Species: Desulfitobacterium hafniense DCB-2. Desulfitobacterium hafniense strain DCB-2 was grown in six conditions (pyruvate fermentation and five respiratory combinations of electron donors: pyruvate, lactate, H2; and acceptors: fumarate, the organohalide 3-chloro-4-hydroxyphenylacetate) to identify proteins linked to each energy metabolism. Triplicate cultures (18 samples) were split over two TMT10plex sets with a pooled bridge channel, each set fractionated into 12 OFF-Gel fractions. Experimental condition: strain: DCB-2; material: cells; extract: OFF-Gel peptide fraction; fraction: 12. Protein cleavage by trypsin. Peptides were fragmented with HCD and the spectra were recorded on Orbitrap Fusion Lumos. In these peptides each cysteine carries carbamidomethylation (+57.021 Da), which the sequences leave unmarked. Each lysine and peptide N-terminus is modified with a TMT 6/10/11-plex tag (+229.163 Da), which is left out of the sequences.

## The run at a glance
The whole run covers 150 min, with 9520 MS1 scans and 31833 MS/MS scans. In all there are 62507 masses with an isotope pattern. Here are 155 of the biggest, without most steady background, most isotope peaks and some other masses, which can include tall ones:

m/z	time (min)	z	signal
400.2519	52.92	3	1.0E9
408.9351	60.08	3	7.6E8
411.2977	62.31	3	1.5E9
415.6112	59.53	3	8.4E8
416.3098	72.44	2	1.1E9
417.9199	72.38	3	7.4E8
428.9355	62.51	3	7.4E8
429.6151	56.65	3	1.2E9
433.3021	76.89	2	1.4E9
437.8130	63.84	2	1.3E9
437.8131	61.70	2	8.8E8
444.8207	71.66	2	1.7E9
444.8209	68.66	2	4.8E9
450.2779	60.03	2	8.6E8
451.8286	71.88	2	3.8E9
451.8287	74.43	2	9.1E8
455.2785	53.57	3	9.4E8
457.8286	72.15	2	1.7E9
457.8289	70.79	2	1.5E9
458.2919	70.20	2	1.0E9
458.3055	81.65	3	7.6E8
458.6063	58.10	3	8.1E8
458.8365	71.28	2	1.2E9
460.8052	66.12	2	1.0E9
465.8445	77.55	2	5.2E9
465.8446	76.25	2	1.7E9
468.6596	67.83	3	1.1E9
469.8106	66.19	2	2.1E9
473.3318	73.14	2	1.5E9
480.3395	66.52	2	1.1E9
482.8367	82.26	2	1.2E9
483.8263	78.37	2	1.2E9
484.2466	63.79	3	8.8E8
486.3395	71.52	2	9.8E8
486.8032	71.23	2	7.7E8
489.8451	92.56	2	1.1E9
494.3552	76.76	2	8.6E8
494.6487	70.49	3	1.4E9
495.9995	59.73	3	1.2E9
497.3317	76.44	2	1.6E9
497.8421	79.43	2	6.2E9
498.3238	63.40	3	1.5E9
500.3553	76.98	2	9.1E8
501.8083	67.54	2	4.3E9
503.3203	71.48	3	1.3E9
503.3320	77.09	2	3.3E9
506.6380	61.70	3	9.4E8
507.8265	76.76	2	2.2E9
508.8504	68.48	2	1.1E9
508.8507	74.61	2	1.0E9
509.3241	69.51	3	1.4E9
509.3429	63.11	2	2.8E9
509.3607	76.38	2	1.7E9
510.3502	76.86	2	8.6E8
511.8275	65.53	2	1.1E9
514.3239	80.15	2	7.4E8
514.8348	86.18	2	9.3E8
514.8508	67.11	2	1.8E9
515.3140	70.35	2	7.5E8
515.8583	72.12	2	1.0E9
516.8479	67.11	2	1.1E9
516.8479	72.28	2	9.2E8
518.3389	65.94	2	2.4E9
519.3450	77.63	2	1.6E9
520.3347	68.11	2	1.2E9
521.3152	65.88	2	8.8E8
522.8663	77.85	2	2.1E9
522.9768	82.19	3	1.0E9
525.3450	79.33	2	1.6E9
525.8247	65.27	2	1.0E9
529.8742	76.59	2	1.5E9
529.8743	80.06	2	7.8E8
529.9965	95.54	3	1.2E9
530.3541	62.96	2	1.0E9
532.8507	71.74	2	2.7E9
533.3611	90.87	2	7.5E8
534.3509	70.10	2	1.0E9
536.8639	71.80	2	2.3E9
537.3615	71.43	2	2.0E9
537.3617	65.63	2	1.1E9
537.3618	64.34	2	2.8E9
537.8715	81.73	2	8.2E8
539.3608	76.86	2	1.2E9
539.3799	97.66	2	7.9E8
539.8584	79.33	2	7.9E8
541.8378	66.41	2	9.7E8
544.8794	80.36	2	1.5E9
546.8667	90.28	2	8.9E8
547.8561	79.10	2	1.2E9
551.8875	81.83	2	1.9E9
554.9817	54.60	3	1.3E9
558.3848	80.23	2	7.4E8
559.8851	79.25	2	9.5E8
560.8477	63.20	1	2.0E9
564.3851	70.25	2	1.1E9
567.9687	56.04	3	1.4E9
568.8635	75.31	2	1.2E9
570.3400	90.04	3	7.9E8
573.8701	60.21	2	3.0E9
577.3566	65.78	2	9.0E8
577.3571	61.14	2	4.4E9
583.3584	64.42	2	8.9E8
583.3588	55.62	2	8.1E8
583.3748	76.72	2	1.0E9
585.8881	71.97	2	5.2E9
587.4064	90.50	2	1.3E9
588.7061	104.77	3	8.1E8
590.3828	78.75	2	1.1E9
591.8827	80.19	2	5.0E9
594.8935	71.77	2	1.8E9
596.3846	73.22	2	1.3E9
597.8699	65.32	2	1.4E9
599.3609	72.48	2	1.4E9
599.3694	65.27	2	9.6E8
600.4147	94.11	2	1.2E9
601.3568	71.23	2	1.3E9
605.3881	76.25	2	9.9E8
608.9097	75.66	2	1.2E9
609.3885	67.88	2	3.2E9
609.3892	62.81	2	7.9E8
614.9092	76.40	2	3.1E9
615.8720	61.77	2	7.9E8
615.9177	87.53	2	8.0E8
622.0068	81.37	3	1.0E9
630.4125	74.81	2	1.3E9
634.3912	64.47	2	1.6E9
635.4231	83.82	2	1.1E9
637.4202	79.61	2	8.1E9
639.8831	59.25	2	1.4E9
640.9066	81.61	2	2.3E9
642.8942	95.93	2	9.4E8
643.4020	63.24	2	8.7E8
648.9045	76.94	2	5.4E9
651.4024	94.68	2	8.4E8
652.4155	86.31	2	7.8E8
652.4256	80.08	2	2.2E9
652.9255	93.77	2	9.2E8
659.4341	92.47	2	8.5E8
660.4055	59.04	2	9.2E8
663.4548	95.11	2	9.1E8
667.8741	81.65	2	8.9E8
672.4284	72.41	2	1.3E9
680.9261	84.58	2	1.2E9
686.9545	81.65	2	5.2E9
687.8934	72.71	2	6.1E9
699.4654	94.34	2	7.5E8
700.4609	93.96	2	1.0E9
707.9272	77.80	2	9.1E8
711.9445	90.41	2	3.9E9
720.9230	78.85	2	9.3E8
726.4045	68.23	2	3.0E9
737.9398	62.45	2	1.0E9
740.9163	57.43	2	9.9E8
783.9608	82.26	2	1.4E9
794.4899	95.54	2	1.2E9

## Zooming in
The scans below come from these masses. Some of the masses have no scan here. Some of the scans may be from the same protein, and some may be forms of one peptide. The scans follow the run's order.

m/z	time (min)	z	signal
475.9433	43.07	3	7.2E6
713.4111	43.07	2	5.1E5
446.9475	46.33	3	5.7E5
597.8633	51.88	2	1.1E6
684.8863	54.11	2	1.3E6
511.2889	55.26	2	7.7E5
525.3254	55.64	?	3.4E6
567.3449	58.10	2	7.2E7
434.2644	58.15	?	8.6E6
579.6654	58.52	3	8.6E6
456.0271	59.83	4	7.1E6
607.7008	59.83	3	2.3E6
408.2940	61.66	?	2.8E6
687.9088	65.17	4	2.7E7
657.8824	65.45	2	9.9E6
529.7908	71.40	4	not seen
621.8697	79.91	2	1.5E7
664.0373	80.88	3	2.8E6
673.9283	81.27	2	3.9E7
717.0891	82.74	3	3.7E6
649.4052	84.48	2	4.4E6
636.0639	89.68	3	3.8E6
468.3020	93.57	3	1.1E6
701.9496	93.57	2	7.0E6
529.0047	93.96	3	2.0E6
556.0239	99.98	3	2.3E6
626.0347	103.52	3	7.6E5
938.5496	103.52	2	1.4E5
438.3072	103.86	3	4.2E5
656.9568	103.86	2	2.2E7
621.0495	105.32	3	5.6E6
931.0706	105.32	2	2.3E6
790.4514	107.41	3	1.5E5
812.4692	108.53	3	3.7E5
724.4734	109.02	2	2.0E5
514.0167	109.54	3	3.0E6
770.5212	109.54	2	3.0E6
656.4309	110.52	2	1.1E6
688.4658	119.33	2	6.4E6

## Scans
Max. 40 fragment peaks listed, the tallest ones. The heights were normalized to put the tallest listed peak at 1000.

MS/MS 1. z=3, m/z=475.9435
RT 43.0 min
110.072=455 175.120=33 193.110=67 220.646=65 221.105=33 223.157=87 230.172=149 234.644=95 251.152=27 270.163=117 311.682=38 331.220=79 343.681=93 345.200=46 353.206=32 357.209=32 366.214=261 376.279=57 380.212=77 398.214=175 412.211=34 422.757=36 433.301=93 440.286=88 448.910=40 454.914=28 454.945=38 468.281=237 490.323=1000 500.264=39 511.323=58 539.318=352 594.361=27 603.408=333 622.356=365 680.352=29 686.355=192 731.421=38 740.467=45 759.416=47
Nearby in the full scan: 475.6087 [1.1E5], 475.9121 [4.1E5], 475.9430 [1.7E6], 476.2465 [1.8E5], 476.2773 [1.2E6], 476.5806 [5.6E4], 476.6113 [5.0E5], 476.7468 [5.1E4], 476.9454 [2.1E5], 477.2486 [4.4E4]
Interpreted peaks: 376.279 is y(1) +K | 433.301 is y(2) +G | 490.323 is y(3) +G | 603.408 is y(4) +I | 740.467 is y(5) +H | 331.220 is b(1) +T | 468.281 is b(2) +H | 234.644 is b(2)^2+ | 539.318 is b(3) +A | 270.163 is b(3)^2+ | 686.355 is b(4) +M[Oxidation] | 343.681 is b(4)^2+ | 412.211 is b(5)^2+ +H | 622.356 is b(4)-CH4SO | 759.416 is b(5)-CH4SO | 440.286 is a(2) | 511.323 is a(3) | 223.157 is internal HI-CO | 251.152 is internal HI | 110.072 is imm H | 230.172 is whole tag
Potential peptides:
- THAM[Oxidation]HIGGK - confident, 99%
Protein: UPF0173 metal-dependent hydrolase DSY1309 (DSY1309, Q24XZ4)

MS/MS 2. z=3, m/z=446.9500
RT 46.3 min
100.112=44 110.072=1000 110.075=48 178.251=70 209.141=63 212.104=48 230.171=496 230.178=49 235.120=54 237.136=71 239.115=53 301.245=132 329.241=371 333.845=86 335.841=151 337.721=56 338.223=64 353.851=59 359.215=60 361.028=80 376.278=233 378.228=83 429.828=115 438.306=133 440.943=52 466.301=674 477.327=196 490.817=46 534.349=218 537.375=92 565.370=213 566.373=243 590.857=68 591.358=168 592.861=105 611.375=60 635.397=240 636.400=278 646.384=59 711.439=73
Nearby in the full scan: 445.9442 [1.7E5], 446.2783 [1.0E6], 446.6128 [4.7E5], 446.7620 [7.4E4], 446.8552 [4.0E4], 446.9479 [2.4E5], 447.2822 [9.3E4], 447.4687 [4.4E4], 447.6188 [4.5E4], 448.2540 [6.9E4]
Interpreted peaks: 376.278 is y(1) +K | 477.327 is y(2) +T | 711.439 is y(4) +PH | 490.817 is y(6)^2+ +IR | 359.215 is b(1) +E | 611.375 is b(3)-NH3 | 440.943 is p-H2O^3+ | 110.072 is imm H | 230.171 is whole tag
Potential peptides:
- EIRPHTK - probable, 95%
Protein: Cystathionine gamma-synthase (Dhaf_1383, B8G2C1)

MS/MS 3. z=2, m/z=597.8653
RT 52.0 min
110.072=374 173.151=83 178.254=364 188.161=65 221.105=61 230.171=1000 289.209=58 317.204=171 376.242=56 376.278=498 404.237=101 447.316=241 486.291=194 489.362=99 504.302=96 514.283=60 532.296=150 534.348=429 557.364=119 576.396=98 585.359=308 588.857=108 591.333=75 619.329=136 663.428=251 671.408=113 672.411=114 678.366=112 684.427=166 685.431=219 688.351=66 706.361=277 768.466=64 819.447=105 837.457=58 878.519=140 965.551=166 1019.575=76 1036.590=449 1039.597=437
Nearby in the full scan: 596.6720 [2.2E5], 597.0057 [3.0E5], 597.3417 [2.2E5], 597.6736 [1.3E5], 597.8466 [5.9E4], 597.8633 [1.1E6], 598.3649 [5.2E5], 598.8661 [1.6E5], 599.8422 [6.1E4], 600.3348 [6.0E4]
Interpreted peaks: 376.278 is y(1) +K | 489.362 is y(2) +I | 576.396 is y(3) +S | 663.428 is y(4) +S | 878.519 is y(6) +SQ | 317.204 is b(1) +S | 404.237 is b(2) +S | 532.296 is b(3) +Q | 619.329 is b(4) +S | 706.361 is b(5) +S | 819.447 is b(6) +I | 514.283 is b(3)-H2O | 688.351 is b(5)-H2O | 289.209 is a(1) | 376.242 is a(2) | 504.302 is a(3) | 591.333 is a(4) | 678.366 is a(5) | 588.857 is p-H2O^2+ | 230.171 is whole tag
Potential peptides:
- SSQSSIK - confident, 99%
Protein: Phage shock protein A, PspA (Dhaf_3075, B8G037)

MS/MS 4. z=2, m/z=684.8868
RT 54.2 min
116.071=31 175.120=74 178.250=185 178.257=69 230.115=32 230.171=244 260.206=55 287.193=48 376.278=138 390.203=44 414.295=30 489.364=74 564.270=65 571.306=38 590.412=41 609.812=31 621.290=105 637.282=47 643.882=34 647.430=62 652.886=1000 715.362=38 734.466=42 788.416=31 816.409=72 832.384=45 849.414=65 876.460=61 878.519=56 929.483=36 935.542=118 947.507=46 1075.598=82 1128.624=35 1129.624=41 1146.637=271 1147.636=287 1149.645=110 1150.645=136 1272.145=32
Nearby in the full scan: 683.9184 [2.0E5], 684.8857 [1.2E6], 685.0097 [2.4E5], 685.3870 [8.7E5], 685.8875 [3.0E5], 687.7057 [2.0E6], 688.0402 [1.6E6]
Interpreted peaks: 376.278 is y(1) +K | 489.364 is y(2) +L | 590.412 is y(3) +T | 647.430 is y(4) +G | 734.466 is y(5) +S | 878.519 is y(7) +GS | 935.542 is y(8) +G | 287.193 is b(1) +G | 571.306 is b(5)-CH4SO | 715.362 is b(7)-CH4SO | 816.409 is b(8)-CH4SO | 652.886 is p-CH4SO^2+ | 230.171 is whole tag
Potential peptides:
- GM[Oxidation]GGSSGTLK - probable, 90%
Protein: Cell wall/surface repeat protein (Dhaf_0489, B8FU07)

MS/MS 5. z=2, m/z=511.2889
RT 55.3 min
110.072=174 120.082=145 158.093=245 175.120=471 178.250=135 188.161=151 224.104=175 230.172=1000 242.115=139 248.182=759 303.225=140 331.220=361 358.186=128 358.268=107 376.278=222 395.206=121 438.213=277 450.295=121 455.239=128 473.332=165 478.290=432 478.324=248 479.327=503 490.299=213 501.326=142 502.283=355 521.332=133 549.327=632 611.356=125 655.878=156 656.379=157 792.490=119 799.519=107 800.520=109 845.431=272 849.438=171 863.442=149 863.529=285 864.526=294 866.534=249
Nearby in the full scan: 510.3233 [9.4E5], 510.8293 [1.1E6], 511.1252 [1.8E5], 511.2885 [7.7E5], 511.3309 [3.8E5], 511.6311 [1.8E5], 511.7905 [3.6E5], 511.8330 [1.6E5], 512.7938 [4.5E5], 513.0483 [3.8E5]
Interpreted peaks: nothing assigned
Potential peptides: not identified

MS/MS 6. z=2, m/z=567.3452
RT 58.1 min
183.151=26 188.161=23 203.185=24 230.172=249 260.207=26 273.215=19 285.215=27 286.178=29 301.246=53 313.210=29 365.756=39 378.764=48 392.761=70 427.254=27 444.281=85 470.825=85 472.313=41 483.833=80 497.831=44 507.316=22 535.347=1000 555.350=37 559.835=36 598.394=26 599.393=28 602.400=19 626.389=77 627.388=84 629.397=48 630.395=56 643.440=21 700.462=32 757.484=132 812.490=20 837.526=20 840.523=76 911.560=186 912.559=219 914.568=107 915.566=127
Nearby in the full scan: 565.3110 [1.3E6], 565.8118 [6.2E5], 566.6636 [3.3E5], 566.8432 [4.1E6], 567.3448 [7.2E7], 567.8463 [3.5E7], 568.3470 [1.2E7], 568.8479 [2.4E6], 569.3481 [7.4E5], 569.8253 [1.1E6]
Interpreted peaks: 286.178 is y(3) +PIG | 643.440 is y(4) +K | 700.462 is y(5) +G | 757.484 is y(6) +G | 230.172 is whole tag
Potential peptides:
- M[Oxidation]GGKPIG - probable, 90%
Protein: Rhamnan synthesis F (Dhaf_4462, B8FVR3)

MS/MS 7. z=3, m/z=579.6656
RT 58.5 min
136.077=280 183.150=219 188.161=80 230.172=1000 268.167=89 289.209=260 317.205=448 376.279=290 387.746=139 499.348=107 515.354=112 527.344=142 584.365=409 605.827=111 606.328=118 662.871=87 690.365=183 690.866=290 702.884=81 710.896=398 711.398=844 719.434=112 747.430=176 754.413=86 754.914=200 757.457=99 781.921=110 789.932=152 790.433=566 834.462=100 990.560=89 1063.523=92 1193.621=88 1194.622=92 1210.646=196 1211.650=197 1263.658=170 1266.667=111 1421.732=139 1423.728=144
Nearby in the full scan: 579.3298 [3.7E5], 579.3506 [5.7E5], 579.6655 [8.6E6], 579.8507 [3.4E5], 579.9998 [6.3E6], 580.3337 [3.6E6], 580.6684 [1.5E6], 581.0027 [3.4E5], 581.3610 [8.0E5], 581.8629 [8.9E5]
Interpreted peaks: 376.279 is y(1) +K | 387.746 is y(4)^2+ +NQR | 990.560 is y(6) +SE | 1210.646 is y(8) +GY | 605.827 is y(8)^2+ | 710.896 is y(10)^2+ +PI | 317.205 is b(1) +S | 527.344 is b(3) +PI | 584.365 is b(4) +G | 747.430 is b(5) +Y | 834.462 is b(6) +S | 515.354 is y(2)-NH3 | 757.457 is y(4)-NH3 | 1193.621 is y(8)-NH3 | 289.209 is a(1) | 499.348 is a(3) | 719.434 is a(5) | 268.167 is internal PIG | 136.077 is imm Y | 230.172 is whole tag | 606.328 is y(8)^2+ iso1 | 1194.622 is y(8)-NH3 iso1 | 1211.650 is y(8) iso1
Potential peptides:
- SPIGYSENQRK - confident, 99%
Protein: Large ribosomal subunit protein uL30 (rpmD, B8G1Y4)

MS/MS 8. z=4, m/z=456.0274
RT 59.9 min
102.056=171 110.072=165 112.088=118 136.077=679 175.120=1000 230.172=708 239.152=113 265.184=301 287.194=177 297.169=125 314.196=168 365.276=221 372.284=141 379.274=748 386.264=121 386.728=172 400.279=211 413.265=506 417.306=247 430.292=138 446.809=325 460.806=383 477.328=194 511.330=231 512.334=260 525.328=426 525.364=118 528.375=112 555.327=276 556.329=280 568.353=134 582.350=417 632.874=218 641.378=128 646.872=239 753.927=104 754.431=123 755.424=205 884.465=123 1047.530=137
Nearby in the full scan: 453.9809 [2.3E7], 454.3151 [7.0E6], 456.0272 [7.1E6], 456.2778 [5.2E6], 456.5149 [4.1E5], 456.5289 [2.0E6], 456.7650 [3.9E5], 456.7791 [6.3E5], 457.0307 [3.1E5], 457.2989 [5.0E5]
Interpreted peaks: 175.120 is y(1) +R | 430.292 is y(3) +VR | 265.184 is y(4)^2+ +V | 386.728 is y(6)^2+ +NE | 287.194 is b(1) +G | 400.279 is b(2) +I | 379.274 is b(3)^2+ +K | 460.806 is b(4)^2+ +Y | 525.328 is b(5)^2+ +E | 582.350 is b(6)^2+ +N | 646.872 is b(7)^2+ +E | 314.196 is y(2)-NH3 | 413.265 is y(3)-NH3 | 512.334 is y(4)-NH3 | 641.378 is y(5)-NH3 | 755.424 is y(6)-NH3 | 884.465 is y(7)-NH3 | 1047.530 is y(8)-NH3 | 372.284 is a(2) | 102.056 is imm E | 112.088 is imm R-NH3 | 136.077 is imm Y | 230.172 is whole tag
Potential peptides:
- GIKYENEVVRR - confident, 99%
Protein: Large ribosomal subunit protein uL6 (rplF, B8G1Y1)

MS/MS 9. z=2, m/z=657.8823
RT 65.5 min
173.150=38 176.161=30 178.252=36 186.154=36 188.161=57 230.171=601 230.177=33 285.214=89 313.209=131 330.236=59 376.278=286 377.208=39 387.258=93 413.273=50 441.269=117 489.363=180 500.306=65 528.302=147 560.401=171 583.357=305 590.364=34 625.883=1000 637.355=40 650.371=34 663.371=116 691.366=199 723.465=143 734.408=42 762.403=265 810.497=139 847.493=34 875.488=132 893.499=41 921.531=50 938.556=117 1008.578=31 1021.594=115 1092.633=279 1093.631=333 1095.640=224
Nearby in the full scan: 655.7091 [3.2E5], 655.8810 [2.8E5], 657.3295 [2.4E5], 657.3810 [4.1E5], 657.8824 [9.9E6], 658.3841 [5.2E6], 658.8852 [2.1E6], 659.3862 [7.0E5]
Interpreted peaks: 376.278 is y(1) +K | 489.363 is y(2) +L | 560.401 is y(3) +A | 723.465 is y(4) +Y | 810.497 is y(5) +S | 938.556 is y(6) +Q | 377.208 is b(1) +M[Oxidation] | 921.531 is y(6)-NH3 | 441.269 is b(2)-CH4SO | 528.302 is b(3)-CH4SO | 691.366 is b(4)-CH4SO | 762.403 is b(5)-CH4SO | 875.488 is b(6)-CH4SO | 625.883 is p-CH4SO^2+ | 230.171 is whole tag
Potential peptides:
- M[Oxidation]QSYALK - confident, 99%
Protein: Phage shock protein A, PspA (Dhaf_3075, B8G037)

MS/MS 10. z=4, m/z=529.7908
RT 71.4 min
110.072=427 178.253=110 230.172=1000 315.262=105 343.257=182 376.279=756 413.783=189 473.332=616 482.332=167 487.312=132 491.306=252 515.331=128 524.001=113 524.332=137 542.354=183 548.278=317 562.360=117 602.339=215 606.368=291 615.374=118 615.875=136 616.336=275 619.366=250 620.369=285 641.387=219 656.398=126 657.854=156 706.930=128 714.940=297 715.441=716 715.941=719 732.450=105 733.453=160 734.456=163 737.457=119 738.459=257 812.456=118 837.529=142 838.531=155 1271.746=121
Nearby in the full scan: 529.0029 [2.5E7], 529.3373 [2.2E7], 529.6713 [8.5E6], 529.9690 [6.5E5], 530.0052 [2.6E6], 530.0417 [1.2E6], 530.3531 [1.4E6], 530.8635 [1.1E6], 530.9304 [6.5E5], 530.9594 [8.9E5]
Interpreted peaks: nothing assigned
Potential peptides: unassigned

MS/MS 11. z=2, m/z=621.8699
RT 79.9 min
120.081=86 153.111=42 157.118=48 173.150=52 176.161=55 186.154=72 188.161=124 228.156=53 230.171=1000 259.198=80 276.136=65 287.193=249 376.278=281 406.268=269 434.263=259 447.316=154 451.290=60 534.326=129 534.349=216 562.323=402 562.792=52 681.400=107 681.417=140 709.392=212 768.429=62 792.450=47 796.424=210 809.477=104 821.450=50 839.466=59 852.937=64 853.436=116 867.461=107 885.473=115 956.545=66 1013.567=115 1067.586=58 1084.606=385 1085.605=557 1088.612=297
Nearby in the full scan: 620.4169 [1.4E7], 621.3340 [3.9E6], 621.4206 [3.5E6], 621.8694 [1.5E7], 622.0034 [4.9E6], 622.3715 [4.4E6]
Interpreted peaks: 376.278 is y(1) +K | 447.316 is y(2) +A | 534.349 is y(3) +S | 681.417 is y(4) +F | 809.477 is y(5) +Q | 956.545 is y(6) +F | 287.193 is b(1) +G | 434.263 is b(2) +F | 562.323 is b(3) +Q | 709.392 is b(4) +F | 796.424 is b(5) +S | 867.461 is b(6) +A | 792.450 is y(5)-NH3 | 259.198 is a(1) | 406.268 is a(2) | 534.326 is a(3) | 681.400 is a(4) | 768.429 is a(5) | 839.466 is a(6) | 276.136 is internal FQ | 120.081 is imm F | 230.171 is whole tag
Potential peptides:
- GFQFSAK - confident, 99%
Protein: Gamma-glutamyltransferase (Dhaf_3867, B8FS95)

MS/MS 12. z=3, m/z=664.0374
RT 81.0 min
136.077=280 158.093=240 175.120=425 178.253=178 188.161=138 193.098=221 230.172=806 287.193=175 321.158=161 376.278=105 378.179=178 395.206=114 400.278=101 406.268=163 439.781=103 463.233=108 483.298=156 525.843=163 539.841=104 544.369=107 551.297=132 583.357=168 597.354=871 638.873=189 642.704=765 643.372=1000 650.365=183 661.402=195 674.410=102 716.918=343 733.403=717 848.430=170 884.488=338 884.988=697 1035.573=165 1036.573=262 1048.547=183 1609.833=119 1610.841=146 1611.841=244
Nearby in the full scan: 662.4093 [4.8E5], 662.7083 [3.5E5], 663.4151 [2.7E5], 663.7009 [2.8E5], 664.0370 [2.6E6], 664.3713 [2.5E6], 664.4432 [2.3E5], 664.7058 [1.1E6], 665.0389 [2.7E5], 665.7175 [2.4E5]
Interpreted peaks: 175.120 is y(1) +R | 395.206 is y(3) +GY | 551.297 is y(5) +GV | 650.365 is y(6) +V | 287.193 is b(1) +G | 439.781 is b(4)^2+ +FSK | 483.298 is b(5)^2+ +S | 539.841 is b(6)^2+ +L | 597.354 is b(7)^2+ +D | 158.093 is y(1)-NH3 | 321.158 is y(2)-NH3 | 378.179 is y(3)-NH3 | 733.403 is y(7)-CH4SO | 848.430 is y(8)-CH4SO | 1048.547 is y(10)-CH4SO | 406.268 is a(2) | 642.704 is p-CH4SO^3+ | 136.077 is imm Y | 230.172 is whole tag
Potential peptides:
- GFSKSLDM[Oxidation]VGVGYR - confident, 99%
Protein: Large ribosomal subunit protein uL6 (rplF, B8G1Y1)

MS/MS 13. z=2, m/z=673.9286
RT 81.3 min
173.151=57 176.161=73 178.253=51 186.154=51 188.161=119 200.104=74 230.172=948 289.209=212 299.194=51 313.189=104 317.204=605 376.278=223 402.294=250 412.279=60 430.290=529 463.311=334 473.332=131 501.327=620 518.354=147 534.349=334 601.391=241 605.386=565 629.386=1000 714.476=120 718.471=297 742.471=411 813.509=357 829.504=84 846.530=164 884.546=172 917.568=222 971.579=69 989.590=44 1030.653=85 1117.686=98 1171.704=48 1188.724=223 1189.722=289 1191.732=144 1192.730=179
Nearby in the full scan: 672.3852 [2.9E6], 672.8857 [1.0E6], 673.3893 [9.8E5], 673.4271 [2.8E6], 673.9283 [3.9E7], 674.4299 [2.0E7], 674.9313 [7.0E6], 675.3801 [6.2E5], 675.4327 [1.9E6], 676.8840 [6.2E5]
Interpreted peaks: 376.278 is y(1) +K | 463.311 is y(2) +S | 534.349 is y(3) +A | 605.386 is y(4) +A | 718.471 is y(5) +I | 846.530 is y(6) +Q | 917.568 is y(7) +A | 1030.653 is y(8) +L | 317.204 is b(1) +S | 430.290 is b(2) +L | 501.327 is b(3) +A | 629.386 is b(4) +Q | 742.471 is b(5) +I | 813.509 is b(6) +A | 884.546 is b(7) +A | 971.579 is b(8) +S | 829.504 is y(6)-NH3 | 412.279 is b(2)-H2O | 289.209 is a(1) | 402.294 is a(2) | 473.332 is a(3) | 601.391 is a(4) | 714.476 is a(5) | 200.104 is internal AQ | 313.189 is internal LAQ | 230.172 is whole tag
Potential peptides:
- SLAQIAASK - confident, 99%
Protein: Gamma-glutamyltransferase (Dhaf_3867, B8FS95)

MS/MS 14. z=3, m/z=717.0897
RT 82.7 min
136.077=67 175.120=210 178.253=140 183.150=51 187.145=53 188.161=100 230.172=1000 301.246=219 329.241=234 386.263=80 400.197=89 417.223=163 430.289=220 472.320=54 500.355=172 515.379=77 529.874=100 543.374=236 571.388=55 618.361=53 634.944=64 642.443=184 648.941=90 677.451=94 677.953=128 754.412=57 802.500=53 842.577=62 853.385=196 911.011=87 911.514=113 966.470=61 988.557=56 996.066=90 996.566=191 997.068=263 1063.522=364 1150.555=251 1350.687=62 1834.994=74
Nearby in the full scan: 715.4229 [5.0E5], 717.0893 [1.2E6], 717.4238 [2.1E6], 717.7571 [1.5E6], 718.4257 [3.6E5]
Interpreted peaks: 175.120 is y(1) +R | 417.223 is y(3) +NQ | 853.385 is y(7) | 966.470 is y(8) +I | 1063.522 is y(9) +P | 1150.555 is y(10) +S | 754.412 is y(11)^2+ +K | 911.011 is y(14)^2+ +TLV | 329.241 is b(1) +V | 430.289 is b(2) +T | 543.374 is b(3) +L | 642.443 is b(4) +V | 500.355 is b(5)^2+ +K | 648.941 is b(8)^2+ +SPI | 677.451 is b(9)^2+ +G | 802.500 is b(11)^2+ +YS | 400.197 is y(3)-NH3 | 301.246 is a(1) | 515.379 is a(3) | 136.077 is imm Y | 230.172 is whole tag | 677.953 is b(9)^2+ iso1 | 911.514 is y(14)^2+ iso1
Potential peptides:
- VTLVKSPIGYSENQR - confident, 99%
Protein: Large ribosomal subunit protein uL30 (rpmD, B8G1Y4)

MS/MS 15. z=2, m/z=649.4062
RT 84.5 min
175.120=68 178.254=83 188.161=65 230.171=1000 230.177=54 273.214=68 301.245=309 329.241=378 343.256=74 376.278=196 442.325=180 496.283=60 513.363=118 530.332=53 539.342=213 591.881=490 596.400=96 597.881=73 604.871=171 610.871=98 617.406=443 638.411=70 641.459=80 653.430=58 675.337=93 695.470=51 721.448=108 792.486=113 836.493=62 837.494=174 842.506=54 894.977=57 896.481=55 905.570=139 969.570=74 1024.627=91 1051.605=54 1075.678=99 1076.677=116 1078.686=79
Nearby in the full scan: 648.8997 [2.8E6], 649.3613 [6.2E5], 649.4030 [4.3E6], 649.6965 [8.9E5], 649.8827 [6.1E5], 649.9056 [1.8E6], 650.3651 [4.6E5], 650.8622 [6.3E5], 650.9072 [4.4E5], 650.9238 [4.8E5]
Interpreted peaks: 376.278 is y(1) +K | 539.342 is y(2) +Y | 638.411 is y(3) +V | 969.570 is y(6) +LAM[Oxidation] | 329.241 is b(1) +V | 442.325 is b(2) +L | 513.363 is b(3) +A | 721.448 is y(4)-CH4SO | 792.486 is y(5)-CH4SO | 905.570 is y(6)-CH4SO | 596.400 is b(4)-CH4SO | 695.470 is b(5)-CH4SO | 301.245 is a(1) | 617.406 is p-CH4SO^2+ | 230.171 is whole tag
Potential peptides:
- VLAM[Oxidation]VYK - confident, 99%
Protein: DNA mismatch repair protein MutS domain protein (Dhaf_3595, B8FQS5)

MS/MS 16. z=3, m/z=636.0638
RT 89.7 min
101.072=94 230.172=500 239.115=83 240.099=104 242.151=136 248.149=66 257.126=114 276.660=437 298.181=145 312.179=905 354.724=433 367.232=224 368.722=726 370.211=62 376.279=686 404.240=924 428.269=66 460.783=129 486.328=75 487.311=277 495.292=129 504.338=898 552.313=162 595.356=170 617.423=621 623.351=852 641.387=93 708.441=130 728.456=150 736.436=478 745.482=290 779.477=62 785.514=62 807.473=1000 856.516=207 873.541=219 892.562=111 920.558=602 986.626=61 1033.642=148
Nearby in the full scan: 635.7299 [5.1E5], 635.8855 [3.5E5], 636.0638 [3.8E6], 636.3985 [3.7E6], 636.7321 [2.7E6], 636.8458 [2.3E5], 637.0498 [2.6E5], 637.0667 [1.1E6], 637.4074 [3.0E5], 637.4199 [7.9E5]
Interpreted peaks: 376.279 is y(1) +K | 504.338 is y(2) +Q | 617.423 is y(3) +L | 745.482 is y(4) +Q | 873.541 is y(5) +Q | 986.626 is y(6) +I | 367.232 is b(1) +H | 495.292 is b(2) +Q | 248.149 is b(2)^2+ | 552.313 is b(3) +G | 276.660 is b(3)^2+ | 623.351 is b(4) +A | 312.179 is b(4)^2+ | 736.436 is b(5) +I | 368.722 is b(5)^2+ | 807.473 is b(6) +A | 404.240 is b(6)^2+ | 920.558 is b(7) +L | 460.783 is b(7)^2+ | 1033.642 is b(8) +I | 486.328 is y(2)-H2O | 487.311 is y(2)-NH3 | 728.456 is y(4)-NH3 | 856.516 is y(5)-NH3 | 595.356 is a(4) | 708.441 is a(5) | 779.477 is a(6) | 892.562 is a(7) | 242.151 is internal IQ | 257.126 is internal QQ | 370.211 is internal IQQ | 101.072 is imm Q | 230.172 is whole tag
Potential peptides:
- HQGAIALIQQLQK - confident, 99%
Protein: DNA mismatch repair protein MutS domain protein (Dhaf_3595, B8FQS5)

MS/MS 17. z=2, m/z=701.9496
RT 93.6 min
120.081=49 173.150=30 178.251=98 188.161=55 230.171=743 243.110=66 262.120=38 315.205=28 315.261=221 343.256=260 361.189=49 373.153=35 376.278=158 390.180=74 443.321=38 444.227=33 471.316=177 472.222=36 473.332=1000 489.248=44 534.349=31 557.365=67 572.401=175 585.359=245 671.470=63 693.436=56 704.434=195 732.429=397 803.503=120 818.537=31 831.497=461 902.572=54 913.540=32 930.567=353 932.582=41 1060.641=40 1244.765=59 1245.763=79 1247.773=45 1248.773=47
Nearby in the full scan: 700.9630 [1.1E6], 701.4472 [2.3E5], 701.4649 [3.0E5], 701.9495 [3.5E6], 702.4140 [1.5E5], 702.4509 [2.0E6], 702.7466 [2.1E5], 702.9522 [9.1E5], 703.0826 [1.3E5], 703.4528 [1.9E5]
Interpreted peaks: 376.278 is y(1) +K | 473.332 is y(2) +P | 572.401 is y(3) +V | 671.470 is y(4) +V | 818.537 is y(5) +F | 932.582 is y(6) +N | 1060.641 is y(7) +Q | 343.256 is b(1) +I | 471.316 is b(2) +Q | 585.359 is b(3) +N | 732.429 is b(4) +F | 831.497 is b(5) +V | 930.567 is b(6) +V | 913.540 is b(6)-NH3 | 315.261 is a(1) | 443.321 is a(2) | 557.365 is a(3) | 704.434 is a(4) | 803.503 is a(5) | 902.572 is a(6) | 693.436 is p-NH3^2+ | 243.110 is internal QN | 262.120 is internal NF | 361.189 is internal NFV | 390.180 is internal QNF | 489.248 is internal QNFV | 120.081 is imm F | 230.171 is whole tag
Potential peptides:
- IQNFVVPK - confident, 99%
Protein: 4Fe-4S ferredoxin-type domain-containing protein (Dhaf_0829, B8FX06)

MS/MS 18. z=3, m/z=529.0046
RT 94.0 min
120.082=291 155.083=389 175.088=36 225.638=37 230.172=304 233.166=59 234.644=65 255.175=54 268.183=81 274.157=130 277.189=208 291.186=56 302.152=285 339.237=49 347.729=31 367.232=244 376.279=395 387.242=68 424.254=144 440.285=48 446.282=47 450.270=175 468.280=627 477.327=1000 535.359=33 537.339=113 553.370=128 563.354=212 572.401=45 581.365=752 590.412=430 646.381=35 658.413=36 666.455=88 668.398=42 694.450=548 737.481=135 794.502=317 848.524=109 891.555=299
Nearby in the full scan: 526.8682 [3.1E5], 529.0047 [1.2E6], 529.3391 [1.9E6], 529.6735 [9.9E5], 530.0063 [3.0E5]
Interpreted peaks: 376.279 is y(1) +K | 477.327 is y(2) +T | 590.412 is y(3) +L | 737.481 is y(4) +F | 794.502 is y(5) +G | 891.555 is y(6) +P | 446.282 is y(6)^2+ | 367.232 is b(1) +H | 468.280 is b(2) +T | 234.644 is b(2)^2+ | 581.365 is b(3) +I | 291.186 is b(3)^2+ | 694.450 is b(4) +I | 347.729 is b(4)^2+ | 848.524 is b(6) +PG | 572.401 is y(3)-H2O | 450.270 is b(2)-H2O | 225.638 is b(2)-H2O^2+ | 563.354 is b(3)-H2O | 339.237 is a(1) | 440.285 is a(2) | 553.370 is a(3) | 666.455 is a(4) | 155.083 is internal PG | 302.152 is internal PGF | 120.082 is imm F | 230.172 is whole tag
Potential peptides:
- HTIIPGFLTK - confident, 99%
Protein: Gamma-glutamyltransferase (Dhaf_3867, B8FS95)

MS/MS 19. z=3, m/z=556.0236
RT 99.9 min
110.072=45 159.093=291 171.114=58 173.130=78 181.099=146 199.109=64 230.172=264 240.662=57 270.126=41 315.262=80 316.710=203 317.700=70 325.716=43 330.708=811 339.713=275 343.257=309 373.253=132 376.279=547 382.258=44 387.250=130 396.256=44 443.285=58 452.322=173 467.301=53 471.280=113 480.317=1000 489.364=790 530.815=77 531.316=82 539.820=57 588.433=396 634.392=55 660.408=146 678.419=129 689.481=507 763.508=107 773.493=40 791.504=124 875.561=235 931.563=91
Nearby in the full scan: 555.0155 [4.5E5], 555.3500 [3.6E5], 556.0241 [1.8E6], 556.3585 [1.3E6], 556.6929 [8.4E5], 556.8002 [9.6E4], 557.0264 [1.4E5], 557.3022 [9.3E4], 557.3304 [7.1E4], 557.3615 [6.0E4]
Interpreted peaks: 376.279 is y(1) +K | 489.364 is y(2) +L | 588.433 is y(3) +V | 689.481 is y(4) +T | 875.561 is y(5) +W | 343.257 is b(1) +L | 480.317 is b(2) +H | 240.662 is b(2)^2+ | 678.419 is b(4) +PT | 339.713 is b(4)^2+ | 791.504 is b(5) +I | 396.256 is b(5)^2+ | 539.820 is b(7)^2+ +WT | 660.408 is b(4)-H2O | 330.708 is b(4)-H2O^2+ | 773.493 is b(5)-H2O | 387.250 is b(5)-H2O^2+ | 530.815 is b(7)-H2O^2+ | 315.262 is a(1) | 452.322 is a(2) | 763.508 is a(5) | 171.114 is internal PT-CO | 181.099 is internal PT-H2O | 199.109 is internal PT | 110.072 is imm H | 159.093 is imm W | 230.172 is whole tag | 531.316 is b(7)-H2O^2+ iso1
Potential peptides:
- LHPTIWTVLK - confident, 99%
Protein: Rhamnan synthesis F (Dhaf_4462, B8FVR3)

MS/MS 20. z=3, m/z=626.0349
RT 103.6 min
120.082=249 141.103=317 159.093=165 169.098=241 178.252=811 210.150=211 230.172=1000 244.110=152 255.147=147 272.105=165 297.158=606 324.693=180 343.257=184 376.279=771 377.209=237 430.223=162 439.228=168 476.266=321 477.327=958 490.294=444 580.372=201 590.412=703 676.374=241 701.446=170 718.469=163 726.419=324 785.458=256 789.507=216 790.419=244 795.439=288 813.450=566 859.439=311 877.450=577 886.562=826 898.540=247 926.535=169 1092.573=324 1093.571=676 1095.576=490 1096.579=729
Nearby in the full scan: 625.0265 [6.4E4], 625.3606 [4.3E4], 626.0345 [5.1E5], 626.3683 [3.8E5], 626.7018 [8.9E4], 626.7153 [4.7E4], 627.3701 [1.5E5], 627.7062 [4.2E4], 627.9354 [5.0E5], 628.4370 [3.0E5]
Interpreted peaks: 376.279 is y(1) +K | 477.327 is y(2) +T | 590.412 is y(3) +L | 718.469 is y(4) +Q | 789.507 is y(5) +A | 886.562 is y(6) +P | 377.209 is b(1) +M[Oxidation] | 490.294 is b(2) +L | 676.374 is b(3) +W | 790.419 is b(4) +N | 877.450 is b(5) +S | 701.446 is y(4)-NH3 | 726.419 is b(4)-CH4SO | 813.450 is b(5)-CH4SO | 859.439 is b(5)-H2O | 926.535 is b(6)-CH4SO | 297.158 is internal PAQ | 159.093 is imm W | 230.172 is whole tag
Potential peptides:
- M[Oxidation]LWNSIPAQLTK - confident, 99%
Protein: ATPase (Dhaf_3692, B8FR21)

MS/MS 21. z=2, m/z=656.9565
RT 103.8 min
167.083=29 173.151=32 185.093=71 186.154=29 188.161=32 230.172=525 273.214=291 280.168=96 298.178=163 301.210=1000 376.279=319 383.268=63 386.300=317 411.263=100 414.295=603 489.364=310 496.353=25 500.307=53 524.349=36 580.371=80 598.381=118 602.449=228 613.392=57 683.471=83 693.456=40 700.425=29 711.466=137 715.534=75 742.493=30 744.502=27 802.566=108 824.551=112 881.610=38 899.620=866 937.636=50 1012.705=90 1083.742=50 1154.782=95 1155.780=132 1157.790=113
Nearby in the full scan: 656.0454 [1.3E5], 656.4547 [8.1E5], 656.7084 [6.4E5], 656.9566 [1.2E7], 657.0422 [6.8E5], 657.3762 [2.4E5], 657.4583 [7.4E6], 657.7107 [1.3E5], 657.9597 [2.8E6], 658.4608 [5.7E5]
Interpreted peaks: 376.279 is y(1) +K | 489.364 is y(2) +L | 602.449 is y(3) +I | 715.534 is y(4) +I | 802.566 is y(5) +S | 899.620 is y(6) +P | 1012.705 is y(7) +I | 301.210 is b(1) +A | 414.295 is b(2) +I | 598.381 is b(4) +PS | 711.466 is b(5) +I | 824.551 is b(6) +I | 937.636 is b(7) +L | 881.610 is y(6)-H2O | 580.371 is b(4)-H2O | 693.456 is b(5)-H2O | 273.214 is a(1) | 386.300 is a(2) | 683.471 is a(5) | 167.083 is internal PS-H2O | 185.093 is internal PS | 280.168 is internal IPS-H2O | 298.178 is internal IPS | 411.263 is internal IPSI | 524.349 is internal PSIIL | 230.172 is whole tag
Potential peptides:
- AIPSIILK - confident, 99%
Protein: Putative cell wall binding repeat 2-containing protein (Dhaf_4506, B8FWK9)

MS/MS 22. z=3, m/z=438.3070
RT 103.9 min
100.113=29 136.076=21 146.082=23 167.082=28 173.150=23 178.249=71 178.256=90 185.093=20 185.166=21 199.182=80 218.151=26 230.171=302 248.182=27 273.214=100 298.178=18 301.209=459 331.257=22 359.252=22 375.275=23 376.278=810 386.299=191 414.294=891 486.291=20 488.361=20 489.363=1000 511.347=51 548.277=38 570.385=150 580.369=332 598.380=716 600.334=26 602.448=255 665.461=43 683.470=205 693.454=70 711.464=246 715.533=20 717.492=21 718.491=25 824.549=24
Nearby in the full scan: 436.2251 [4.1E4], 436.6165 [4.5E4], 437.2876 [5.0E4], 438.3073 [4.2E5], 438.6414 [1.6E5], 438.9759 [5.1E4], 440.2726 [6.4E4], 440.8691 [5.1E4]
Same neutral mass as scan 21, at another charge and at about the same time. Recurring here: scan 21's b(2), b(4), b(5), b(6), y(1), y(2), y(3) and y(4).
Interpreted peaks: 376.278 is y(1) +K | 489.363 is y(2) +L | 602.448 is y(3) +I | 715.533 is y(4) +I | 301.209 is b(1) +A | 414.294 is b(2) +I | 511.347 is b(3) +P | 598.380 is b(4) +S | 711.464 is b(5) +I | 824.549 is b(6) +I | 359.252 is y(1)-NH3 | 580.369 is b(4)-H2O | 693.454 is b(5)-H2O | 273.214 is a(1) | 386.299 is a(2) | 570.385 is a(4) | 683.470 is a(5) | 167.082 is internal PS-H2O | 185.093 is internal PS | 298.178 is internal IPS | 230.171 is whole tag
Potential peptides:
- AIPSIILK - confident, 99%
Protein: Putative cell wall binding repeat 2-containing protein (Dhaf_4506, B8FWK9)

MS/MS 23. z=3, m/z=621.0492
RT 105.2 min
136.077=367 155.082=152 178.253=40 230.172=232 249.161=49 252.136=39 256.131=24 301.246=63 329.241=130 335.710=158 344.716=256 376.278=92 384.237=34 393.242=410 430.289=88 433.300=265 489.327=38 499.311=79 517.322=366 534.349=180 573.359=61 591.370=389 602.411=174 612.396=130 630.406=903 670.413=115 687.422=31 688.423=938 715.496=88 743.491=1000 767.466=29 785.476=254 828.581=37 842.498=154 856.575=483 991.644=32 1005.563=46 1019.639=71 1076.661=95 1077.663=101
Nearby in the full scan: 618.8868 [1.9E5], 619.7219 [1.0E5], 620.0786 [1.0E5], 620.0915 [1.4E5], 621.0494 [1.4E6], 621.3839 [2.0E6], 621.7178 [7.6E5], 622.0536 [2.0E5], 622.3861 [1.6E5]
Interpreted peaks: 376.278 is y(1) +K | 433.300 is y(2) +G | 534.349 is y(3) +T | 591.370 is y(4) +G | 688.423 is y(5) +P | 344.716 is y(5)^2+ | 785.476 is y(6) +P | 393.242 is y(6)^2+ | 842.498 is y(7) +G | 1005.563 is y(8) +Y | 329.241 is b(1) +V | 430.289 is b(2) +T | 517.322 is b(3) +S | 630.406 is b(4) +L | 743.491 is b(5) +I | 856.575 is b(6) +L | 1019.639 is b(7) +Y | 1076.661 is b(8) +G | 573.359 is y(4)-H2O | 670.413 is y(5)-H2O | 335.710 is y(5)-H2O^2+ | 767.466 is y(6)-H2O | 384.237 is y(6)-H2O^2+ | 499.311 is b(3)-H2O | 612.396 is b(4)-H2O | 301.246 is a(1) | 489.327 is a(3) | 602.411 is a(4) | 715.496 is a(5) | 828.581 is a(6) | 991.644 is a(7) | 155.082 is internal GP | 252.136 is internal GPP | 256.131 is internal PGT | 136.077 is imm Y | 230.172 is whole tag | 1077.663 is b(8) iso1
Potential peptides:
- VTSLILYGPPGTGK - confident, 99%
Protein: Replication-associated recombination protein A (Dhaf_3583, B8FQR3)

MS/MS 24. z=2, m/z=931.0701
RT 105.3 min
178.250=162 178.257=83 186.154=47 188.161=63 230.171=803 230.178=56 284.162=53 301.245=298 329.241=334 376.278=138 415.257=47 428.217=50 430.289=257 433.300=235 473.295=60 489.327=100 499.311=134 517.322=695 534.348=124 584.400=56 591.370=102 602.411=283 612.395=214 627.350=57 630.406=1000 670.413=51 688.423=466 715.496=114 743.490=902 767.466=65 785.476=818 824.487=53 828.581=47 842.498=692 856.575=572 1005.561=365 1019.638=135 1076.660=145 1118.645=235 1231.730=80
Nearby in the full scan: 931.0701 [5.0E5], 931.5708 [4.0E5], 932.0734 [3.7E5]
The same neutral mass as scan 23, at another charge and at about the same time. Recurring here: scan 23's y(1), y(2), y(3), y(4), y(5), y(6), y(7) and y(8).
Interpreted peaks: 376.278 is y(1) +K | 433.300 is y(2) +G | 534.348 is y(3) +T | 591.370 is y(4) +G | 688.423 is y(5) +P | 785.476 is y(6) +P | 842.498 is y(7) +G | 1005.561 is y(8) +Y | 1118.645 is y(9) +L | 1231.730 is y(10) +I | 329.241 is b(1) +V | 430.289 is b(2) +T | 517.322 is b(3) +S | 630.406 is b(4) +L | 743.490 is b(5) +I | 856.575 is b(6) +L | 1019.638 is b(7) +Y | 1076.660 is b(8) +G | 670.413 is y(5)-H2O | 767.466 is y(6)-H2O | 824.487 is y(7)-H2O | 499.311 is b(3)-H2O | 612.395 is b(4)-H2O | 301.245 is a(1) | 489.327 is a(3) | 602.411 is a(4) | 715.496 is a(5) | 828.581 is a(6) | 415.257 is internal TSLI | 230.171 is whole tag
Potential peptides:
- VTSLILYGPPGTGK - confident, 99%
Protein: Replication-associated recombination protein A (Dhaf_3583, B8FQR3)

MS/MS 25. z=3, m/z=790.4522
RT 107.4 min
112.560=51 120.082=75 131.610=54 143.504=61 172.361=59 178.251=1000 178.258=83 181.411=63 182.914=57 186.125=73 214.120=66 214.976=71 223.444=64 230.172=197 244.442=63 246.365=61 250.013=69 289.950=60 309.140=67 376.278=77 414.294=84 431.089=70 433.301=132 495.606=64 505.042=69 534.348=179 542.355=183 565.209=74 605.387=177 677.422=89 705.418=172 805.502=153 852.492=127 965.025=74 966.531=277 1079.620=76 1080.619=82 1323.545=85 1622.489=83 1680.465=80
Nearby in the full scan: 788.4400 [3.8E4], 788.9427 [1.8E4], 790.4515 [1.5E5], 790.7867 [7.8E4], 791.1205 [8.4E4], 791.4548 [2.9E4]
Interpreted peaks: 376.278 is y(1) +K | 433.301 is y(2) +G | 534.348 is y(3) +T | 605.387 is y(4) +A | 805.502 is y(6) +SI | 414.294 is b(2) +IA | 542.355 is b(3) +Q | 705.418 is b(4) +Y | 852.492 is b(5) +F | 966.531 is b(6) +N | 1079.620 is b(7) +L | 677.422 is a(4) | 120.082 is imm F | 230.172 is whole tag | 1080.619 is b(7) iso1
Potential peptides:
- IAQYFNLSGQNVSIATGK - confident, 99%
Protein: Cell wall/surface repeat protein (Dhaf_0489, B8FU07)

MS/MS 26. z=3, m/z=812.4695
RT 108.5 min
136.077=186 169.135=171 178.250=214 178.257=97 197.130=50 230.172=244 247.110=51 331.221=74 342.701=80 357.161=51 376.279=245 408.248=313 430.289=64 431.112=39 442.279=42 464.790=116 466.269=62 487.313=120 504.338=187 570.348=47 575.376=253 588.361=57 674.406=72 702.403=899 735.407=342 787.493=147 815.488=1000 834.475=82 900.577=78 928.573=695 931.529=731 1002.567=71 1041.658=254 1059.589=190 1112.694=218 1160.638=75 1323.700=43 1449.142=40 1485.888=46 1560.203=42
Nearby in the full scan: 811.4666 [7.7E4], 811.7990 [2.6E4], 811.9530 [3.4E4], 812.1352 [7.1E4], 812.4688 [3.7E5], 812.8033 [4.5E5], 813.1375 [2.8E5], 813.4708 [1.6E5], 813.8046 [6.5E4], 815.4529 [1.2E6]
Interpreted peaks: 376.279 is y(1) +K | 504.338 is y(2) +Q | 575.376 is y(3) +A | 735.407 is y(4) +C | 834.475 is y(5) +V | 931.529 is y(6) +P | 466.269 is y(6)^2+ | 1002.567 is y(7) +A | 1059.589 is y(8) +G | 1160.638 is y(9) +T | 1323.700 is y(10) +Y | 331.221 is b(1) +T | 430.289 is b(2) +V | 487.313 is b(3) +G | 588.361 is b(4) +T | 702.403 is b(5) +N | 815.488 is b(6) +L | 928.573 is b(7) +L | 1041.658 is b(8) +L | 1112.694 is b(9) +A | 570.348 is b(4)-H2O | 674.406 is a(5) | 787.493 is a(6) | 900.577 is a(7) | 169.135 is internal PV-CO | 197.130 is internal PV | 357.161 is internal PVC | 136.077 is imm Y | 230.172 is whole tag
Potential peptides:
- TVGTNLLLAYTGAPVCAQK - confident, 99%
Protein: DNA mismatch repair protein MutS domain protein (Dhaf_3595, B8FQS5)

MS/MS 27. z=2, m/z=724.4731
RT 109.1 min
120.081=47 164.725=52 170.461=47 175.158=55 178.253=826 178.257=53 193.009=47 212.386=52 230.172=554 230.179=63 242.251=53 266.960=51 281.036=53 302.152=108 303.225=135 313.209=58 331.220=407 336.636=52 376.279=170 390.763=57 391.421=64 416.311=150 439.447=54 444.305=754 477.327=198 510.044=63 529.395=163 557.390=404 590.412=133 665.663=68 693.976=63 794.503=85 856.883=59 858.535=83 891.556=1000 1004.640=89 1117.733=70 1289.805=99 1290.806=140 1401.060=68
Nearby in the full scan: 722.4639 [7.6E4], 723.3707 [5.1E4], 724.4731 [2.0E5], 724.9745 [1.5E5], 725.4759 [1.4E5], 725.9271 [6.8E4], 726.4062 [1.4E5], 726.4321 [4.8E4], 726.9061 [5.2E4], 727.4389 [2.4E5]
Against scan 18, this peptide measures about 137.06 Da lighter. Shared peaks include scan 18's y(1), y(2), y(3), y(5) and y(6). Moved by the same mass: that scan's b(2) to 331.220 (b(1) here), b(3) to 444.305 (b(2) here), b(4) to 557.390 (b(3) here).
Interpreted peaks: 376.279 is y(1) +K | 477.327 is y(2) +T | 590.412 is y(3) +L | 794.503 is y(5) +GF | 891.556 is y(6) +P | 1004.640 is y(7) +I | 1117.733 is y(8) +I | 331.220 is b(1) +T | 444.305 is b(2) +I | 557.390 is b(3) +I | 858.535 is b(6) +PGF | 303.225 is a(1) | 416.311 is a(2) | 529.395 is a(3) | 302.152 is internal PGF | 120.081 is imm F | 230.172 is whole tag
Potential peptides:
- TIIPGFLTK - confident, 99%
Protein: Gamma-glutamyltransferase (Dhaf_3867, B8FS95)

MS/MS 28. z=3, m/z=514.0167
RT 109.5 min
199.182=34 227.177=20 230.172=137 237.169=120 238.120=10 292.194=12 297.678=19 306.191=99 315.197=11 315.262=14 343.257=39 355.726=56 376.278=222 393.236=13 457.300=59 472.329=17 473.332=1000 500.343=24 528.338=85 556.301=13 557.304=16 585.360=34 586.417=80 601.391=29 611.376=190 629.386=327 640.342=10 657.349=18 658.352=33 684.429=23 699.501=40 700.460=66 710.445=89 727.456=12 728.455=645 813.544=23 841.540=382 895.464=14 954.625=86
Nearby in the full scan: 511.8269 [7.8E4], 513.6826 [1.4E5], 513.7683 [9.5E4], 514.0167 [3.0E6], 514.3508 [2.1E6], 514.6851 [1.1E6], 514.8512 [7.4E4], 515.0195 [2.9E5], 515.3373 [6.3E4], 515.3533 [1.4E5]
Interpreted peaks: 376.278 is y(1) +K | 473.332 is y(2) +P | 237.169 is y(2)^2+ | 586.417 is y(3) +L | 699.501 is y(4) +L | 343.257 is b(1) +L | 457.300 is b(2) +N | 528.338 is b(3) +A | 629.386 is b(4) +T | 728.455 is b(5) +V | 841.540 is b(6) +I | 954.625 is b(7) +L | 611.376 is b(4)-H2O | 710.445 is b(5)-H2O | 315.262 is a(1) | 500.343 is a(3) | 601.391 is a(4) | 700.460 is a(5) | 813.544 is a(6) | 199.182 is internal IL-CO | 227.177 is internal IL | 230.172 is whole tag
Potential peptides:
- LNATVILLPK - confident, 99%
Protein: Putative cell wall binding repeat 2-containing protein (Dhaf_4506, B8FWK9)

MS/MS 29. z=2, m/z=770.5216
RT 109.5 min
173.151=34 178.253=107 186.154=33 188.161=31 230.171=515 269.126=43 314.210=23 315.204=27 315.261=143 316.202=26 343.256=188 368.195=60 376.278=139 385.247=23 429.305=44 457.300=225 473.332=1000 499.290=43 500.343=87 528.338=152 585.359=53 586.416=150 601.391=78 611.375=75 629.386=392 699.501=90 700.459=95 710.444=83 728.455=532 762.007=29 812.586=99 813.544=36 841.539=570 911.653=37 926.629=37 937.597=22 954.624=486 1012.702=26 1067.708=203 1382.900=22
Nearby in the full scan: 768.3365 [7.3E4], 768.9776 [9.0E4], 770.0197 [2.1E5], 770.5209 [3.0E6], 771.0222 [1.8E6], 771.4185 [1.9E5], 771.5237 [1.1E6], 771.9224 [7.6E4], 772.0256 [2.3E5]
Same neutral mass as scan 28, in a different charge state and at about the same time. Recurring here: scan 28's b(4), b(5), b(6), b(7), y(1), y(2), y(3) and y(4).
Interpreted peaks: 376.278 is y(1) +K | 473.332 is y(2) +P | 586.416 is y(3) +L | 699.501 is y(4) +L | 812.586 is y(5) +I | 911.653 is y(6) +V | 1012.702 is y(7) +T | 343.256 is b(1) +L | 457.300 is b(2) +N | 528.338 is b(3) +A | 629.386 is b(4) +T | 728.455 is b(5) +V | 841.539 is b(6) +I | 954.624 is b(7) +L | 1067.708 is b(8) +L | 611.375 is b(4)-H2O | 710.444 is b(5)-H2O | 937.597 is b(7)-NH3 | 315.261 is a(1) | 429.305 is a(2) | 500.343 is a(3) | 601.391 is a(4) | 700.459 is a(5) | 813.544 is a(6) | 926.629 is a(7) | 762.007 is p-NH3^2+ | 314.210 is internal TVI | 385.247 is internal ATVI | 230.171 is whole tag
Potential peptides:
- LNATVILLPK - confident, 99%
Protein: Putative cell wall binding repeat 2-containing protein (Dhaf_4506, B8FWK9)

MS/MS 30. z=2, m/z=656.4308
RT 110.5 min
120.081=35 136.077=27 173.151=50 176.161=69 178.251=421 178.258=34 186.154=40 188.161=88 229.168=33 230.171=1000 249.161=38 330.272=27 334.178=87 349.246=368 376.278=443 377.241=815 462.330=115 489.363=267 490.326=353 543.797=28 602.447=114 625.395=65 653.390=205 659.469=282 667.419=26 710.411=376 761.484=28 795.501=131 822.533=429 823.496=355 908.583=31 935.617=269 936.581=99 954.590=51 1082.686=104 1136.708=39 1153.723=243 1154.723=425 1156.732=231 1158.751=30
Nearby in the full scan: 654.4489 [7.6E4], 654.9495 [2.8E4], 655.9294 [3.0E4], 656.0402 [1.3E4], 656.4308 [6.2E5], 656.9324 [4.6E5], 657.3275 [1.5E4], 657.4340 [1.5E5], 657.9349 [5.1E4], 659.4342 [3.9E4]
Interpreted peaks: 376.278 is y(1) +K | 489.363 is y(2) +I | 602.447 is y(3) +L | 659.469 is y(4) +G | 822.533 is y(5) +Y | 935.617 is y(6) +I | 377.241 is b(1) +F | 490.326 is b(2) +I | 653.390 is b(3) +Y | 710.411 is b(4) +G | 823.496 is b(5) +L | 936.581 is b(6) +I | 349.246 is a(1) | 462.330 is a(2) | 625.395 is a(3) | 795.501 is a(5) | 908.583 is a(6) | 334.178 is internal IYG | 120.081 is imm F | 136.077 is imm Y | 230.171 is whole tag
Potential peptides:
- FIYGLIK - confident, 99%
Protein: ATPase (Dhaf_3692, B8FR21)

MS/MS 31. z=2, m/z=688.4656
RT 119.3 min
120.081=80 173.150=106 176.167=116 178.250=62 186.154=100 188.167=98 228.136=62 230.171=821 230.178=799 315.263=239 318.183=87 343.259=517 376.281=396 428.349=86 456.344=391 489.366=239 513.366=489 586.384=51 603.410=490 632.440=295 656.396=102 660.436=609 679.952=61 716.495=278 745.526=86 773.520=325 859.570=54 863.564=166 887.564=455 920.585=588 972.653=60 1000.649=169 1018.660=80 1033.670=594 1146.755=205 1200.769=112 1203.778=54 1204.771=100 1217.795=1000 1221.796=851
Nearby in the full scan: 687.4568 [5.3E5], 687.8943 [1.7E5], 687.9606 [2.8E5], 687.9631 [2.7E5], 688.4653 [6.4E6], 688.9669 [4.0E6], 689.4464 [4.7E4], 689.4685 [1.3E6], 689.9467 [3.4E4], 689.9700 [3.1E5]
Interpreted peaks: 376.281 is y(1) +K | 489.366 is y(2) +L | 603.410 is y(3) +N | 716.495 is y(4) +I | 863.564 is y(5) +F | 920.585 is y(6) +G | 1033.670 is y(7) +L | 343.259 is b(1) +L | 456.344 is b(2) +L | 513.366 is b(3) +G | 660.436 is b(4) +F | 773.520 is b(5) +I | 887.564 is b(6) +N | 1000.649 is b(7) +L | 586.384 is y(3)-NH3 | 315.263 is a(1) | 428.349 is a(2) | 632.440 is a(4) | 745.526 is a(5) | 859.570 is a(6) | 972.653 is a(7) | 679.952 is p-NH3^2+ | 228.136 is internal IN | 318.183 is internal LGF | 120.081 is imm F | 230.171 is whole tag
Potential peptides:
- LLGFINLK - confident, 99%
Protein: Membrane bound protein (Dhaf_0736, B8FW14)

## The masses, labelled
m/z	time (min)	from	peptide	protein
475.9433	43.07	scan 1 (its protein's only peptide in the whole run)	THAM[Oxidation]HIGGK	DSY1309 (rests on one peptide)
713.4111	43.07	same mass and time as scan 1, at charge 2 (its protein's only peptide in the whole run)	THAM[Oxidation]HIGGK	DSY1309 (rests on one peptide)
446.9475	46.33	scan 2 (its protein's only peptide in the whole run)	EIRPHTK	Cystathionine gamma-synthase (B8G2C1) (rests on one peptide)
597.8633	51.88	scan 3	SSQSSIK	Phage shock protein A, PspA (B8G037)
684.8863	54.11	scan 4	GM[Oxidation]GGSSGTLK	Cell wall/surface repeat protein (B8FU07)
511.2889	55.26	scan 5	no label	-
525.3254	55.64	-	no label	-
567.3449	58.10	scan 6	M[Oxidation]GGKPIG	Rhamnan synthesis F (B8FVR3)
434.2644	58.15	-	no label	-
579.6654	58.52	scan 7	SPIGYSENQRK	rpmD
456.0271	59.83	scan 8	GIKYENEVVRR	rplF
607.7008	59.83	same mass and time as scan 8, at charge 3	GIKYENEVVRR	rplF
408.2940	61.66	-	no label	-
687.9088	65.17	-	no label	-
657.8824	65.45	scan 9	M[Oxidation]QSYALK	Phage shock protein A, PspA (B8G037)
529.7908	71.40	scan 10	no label	-
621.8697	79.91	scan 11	GFQFSAK	Gamma-glutamyltransferase (B8FS95)
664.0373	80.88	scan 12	GFSKSLDM[Oxidation]VGVGYR	rplF
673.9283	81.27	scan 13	SLAQIAASK	Gamma-glutamyltransferase (B8FS95)
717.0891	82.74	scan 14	VTLVKSPIGYSENQR	rpmD
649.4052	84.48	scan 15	VLAM[Oxidation]VYK	DNA mismatch repair protein MutS domain protein (B8FQS5)
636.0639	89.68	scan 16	HQGAIALIQQLQK	DNA mismatch repair protein MutS domain protein (B8FQS5)
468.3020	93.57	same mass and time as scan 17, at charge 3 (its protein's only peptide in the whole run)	IQNFVVPK	4Fe-4S ferredoxin-type domain-containing protein (B8FX06) (rests on one peptide)
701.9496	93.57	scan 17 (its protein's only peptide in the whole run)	IQNFVVPK	4Fe-4S ferredoxin-type domain-containing protein (B8FX06) (rests on one peptide)
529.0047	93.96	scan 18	HTIIPGFLTK	Gamma-glutamyltransferase (B8FS95)
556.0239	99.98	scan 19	LHPTIWTVLK	Rhamnan synthesis F (B8FVR3)
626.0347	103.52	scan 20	M[Oxidation]LWNSIPAQLTK	ATPase (B8FR21)
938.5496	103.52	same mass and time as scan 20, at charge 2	M[Oxidation]LWNSIPAQLTK	ATPase (B8FR21)
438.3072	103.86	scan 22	AIPSIILK	Putative cell wall binding repeat 2-containing protein (B8FWK9)
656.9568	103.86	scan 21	AIPSIILK	Putative cell wall binding repeat 2-containing protein (B8FWK9)
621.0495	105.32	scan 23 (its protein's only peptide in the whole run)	VTSLILYGPPGTGK	Replication-associated recombination protein A (B8FQR3) (rests on one peptide)
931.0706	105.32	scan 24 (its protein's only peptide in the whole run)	VTSLILYGPPGTGK	Replication-associated recombination protein A (B8FQR3) (rests on one peptide)
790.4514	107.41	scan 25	IAQYFNLSGQNVSIATGK	Cell wall/surface repeat protein (B8FU07)
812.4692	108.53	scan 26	TVGTNLLLAYTGAPVCAQK	DNA mismatch repair protein MutS domain protein (B8FQS5)
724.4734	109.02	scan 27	TIIPGFLTK	Gamma-glutamyltransferase (B8FS95)
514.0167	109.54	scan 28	LNATVILLPK	Putative cell wall binding repeat 2-containing protein (B8FWK9)
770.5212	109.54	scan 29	LNATVILLPK	Putative cell wall binding repeat 2-containing protein (B8FWK9)
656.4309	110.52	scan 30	FIYGLIK	ATPase (B8FR21)
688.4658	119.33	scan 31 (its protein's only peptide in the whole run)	LLGFINLK	Membrane bound protein (B8FW14) (rests on one peptide)

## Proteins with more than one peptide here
- Scans 3 and 9: 2 peptides of Phage shock protein A, PspA (Dhaf_3075, B8G037). These scans cover residues 71-77 and 192-198 of its 225 residues.
- Scans 4 and 25: 2 peptides of Cell wall/surface repeat protein (Dhaf_0489, B8FU07). These scans cover residues 420-429 and 1370-1387 of its 1452 residues.
- Scans 6 and 19: 2 peptides of Rhamnan synthesis F (Dhaf_4462, B8FVR3). These scans cover residues 585-594 and 600-606 of its 606 residues.
- Scans 7 and 14: 2 peptides of Large ribosomal subunit protein uL30 (rpmD, B8G1Y4). These scans cover residues 5-20 of its 60 residues.
- Scans 8 and 12: 2 peptides of Large ribosomal subunit protein uL6 (rplF, B8G1Y1). These scans cover residues 82-95 and 161-171 of its 184 residues.
- Scans 11, 13, 18 and 27: 4 peptides of Gamma-glutamyltransferase (Dhaf_3867, B8FS95). These scans cover residues 204-212, 282-288 and 416-425 of its 535 residues.
- Scans 15, 16 and 26: 3 peptides of DNA mismatch repair protein MutS domain protein (Dhaf_3595, B8FQS5). These scans cover residues 264-270, 446-464 and 526-538 of its 607 residues.
- Scans 20 and 30: 2 peptides of ATPase (Dhaf_3692, B8FR21). These scans cover residues 237-248 and 253-259 of its 437 residues.
- Scans 21, 22, 28 and 29: 2 peptides of Putative cell wall binding repeat 2-containing protein (Dhaf_4506, B8FWK9). These scans cover residues 64-71 and 554-563 of its 619 residues.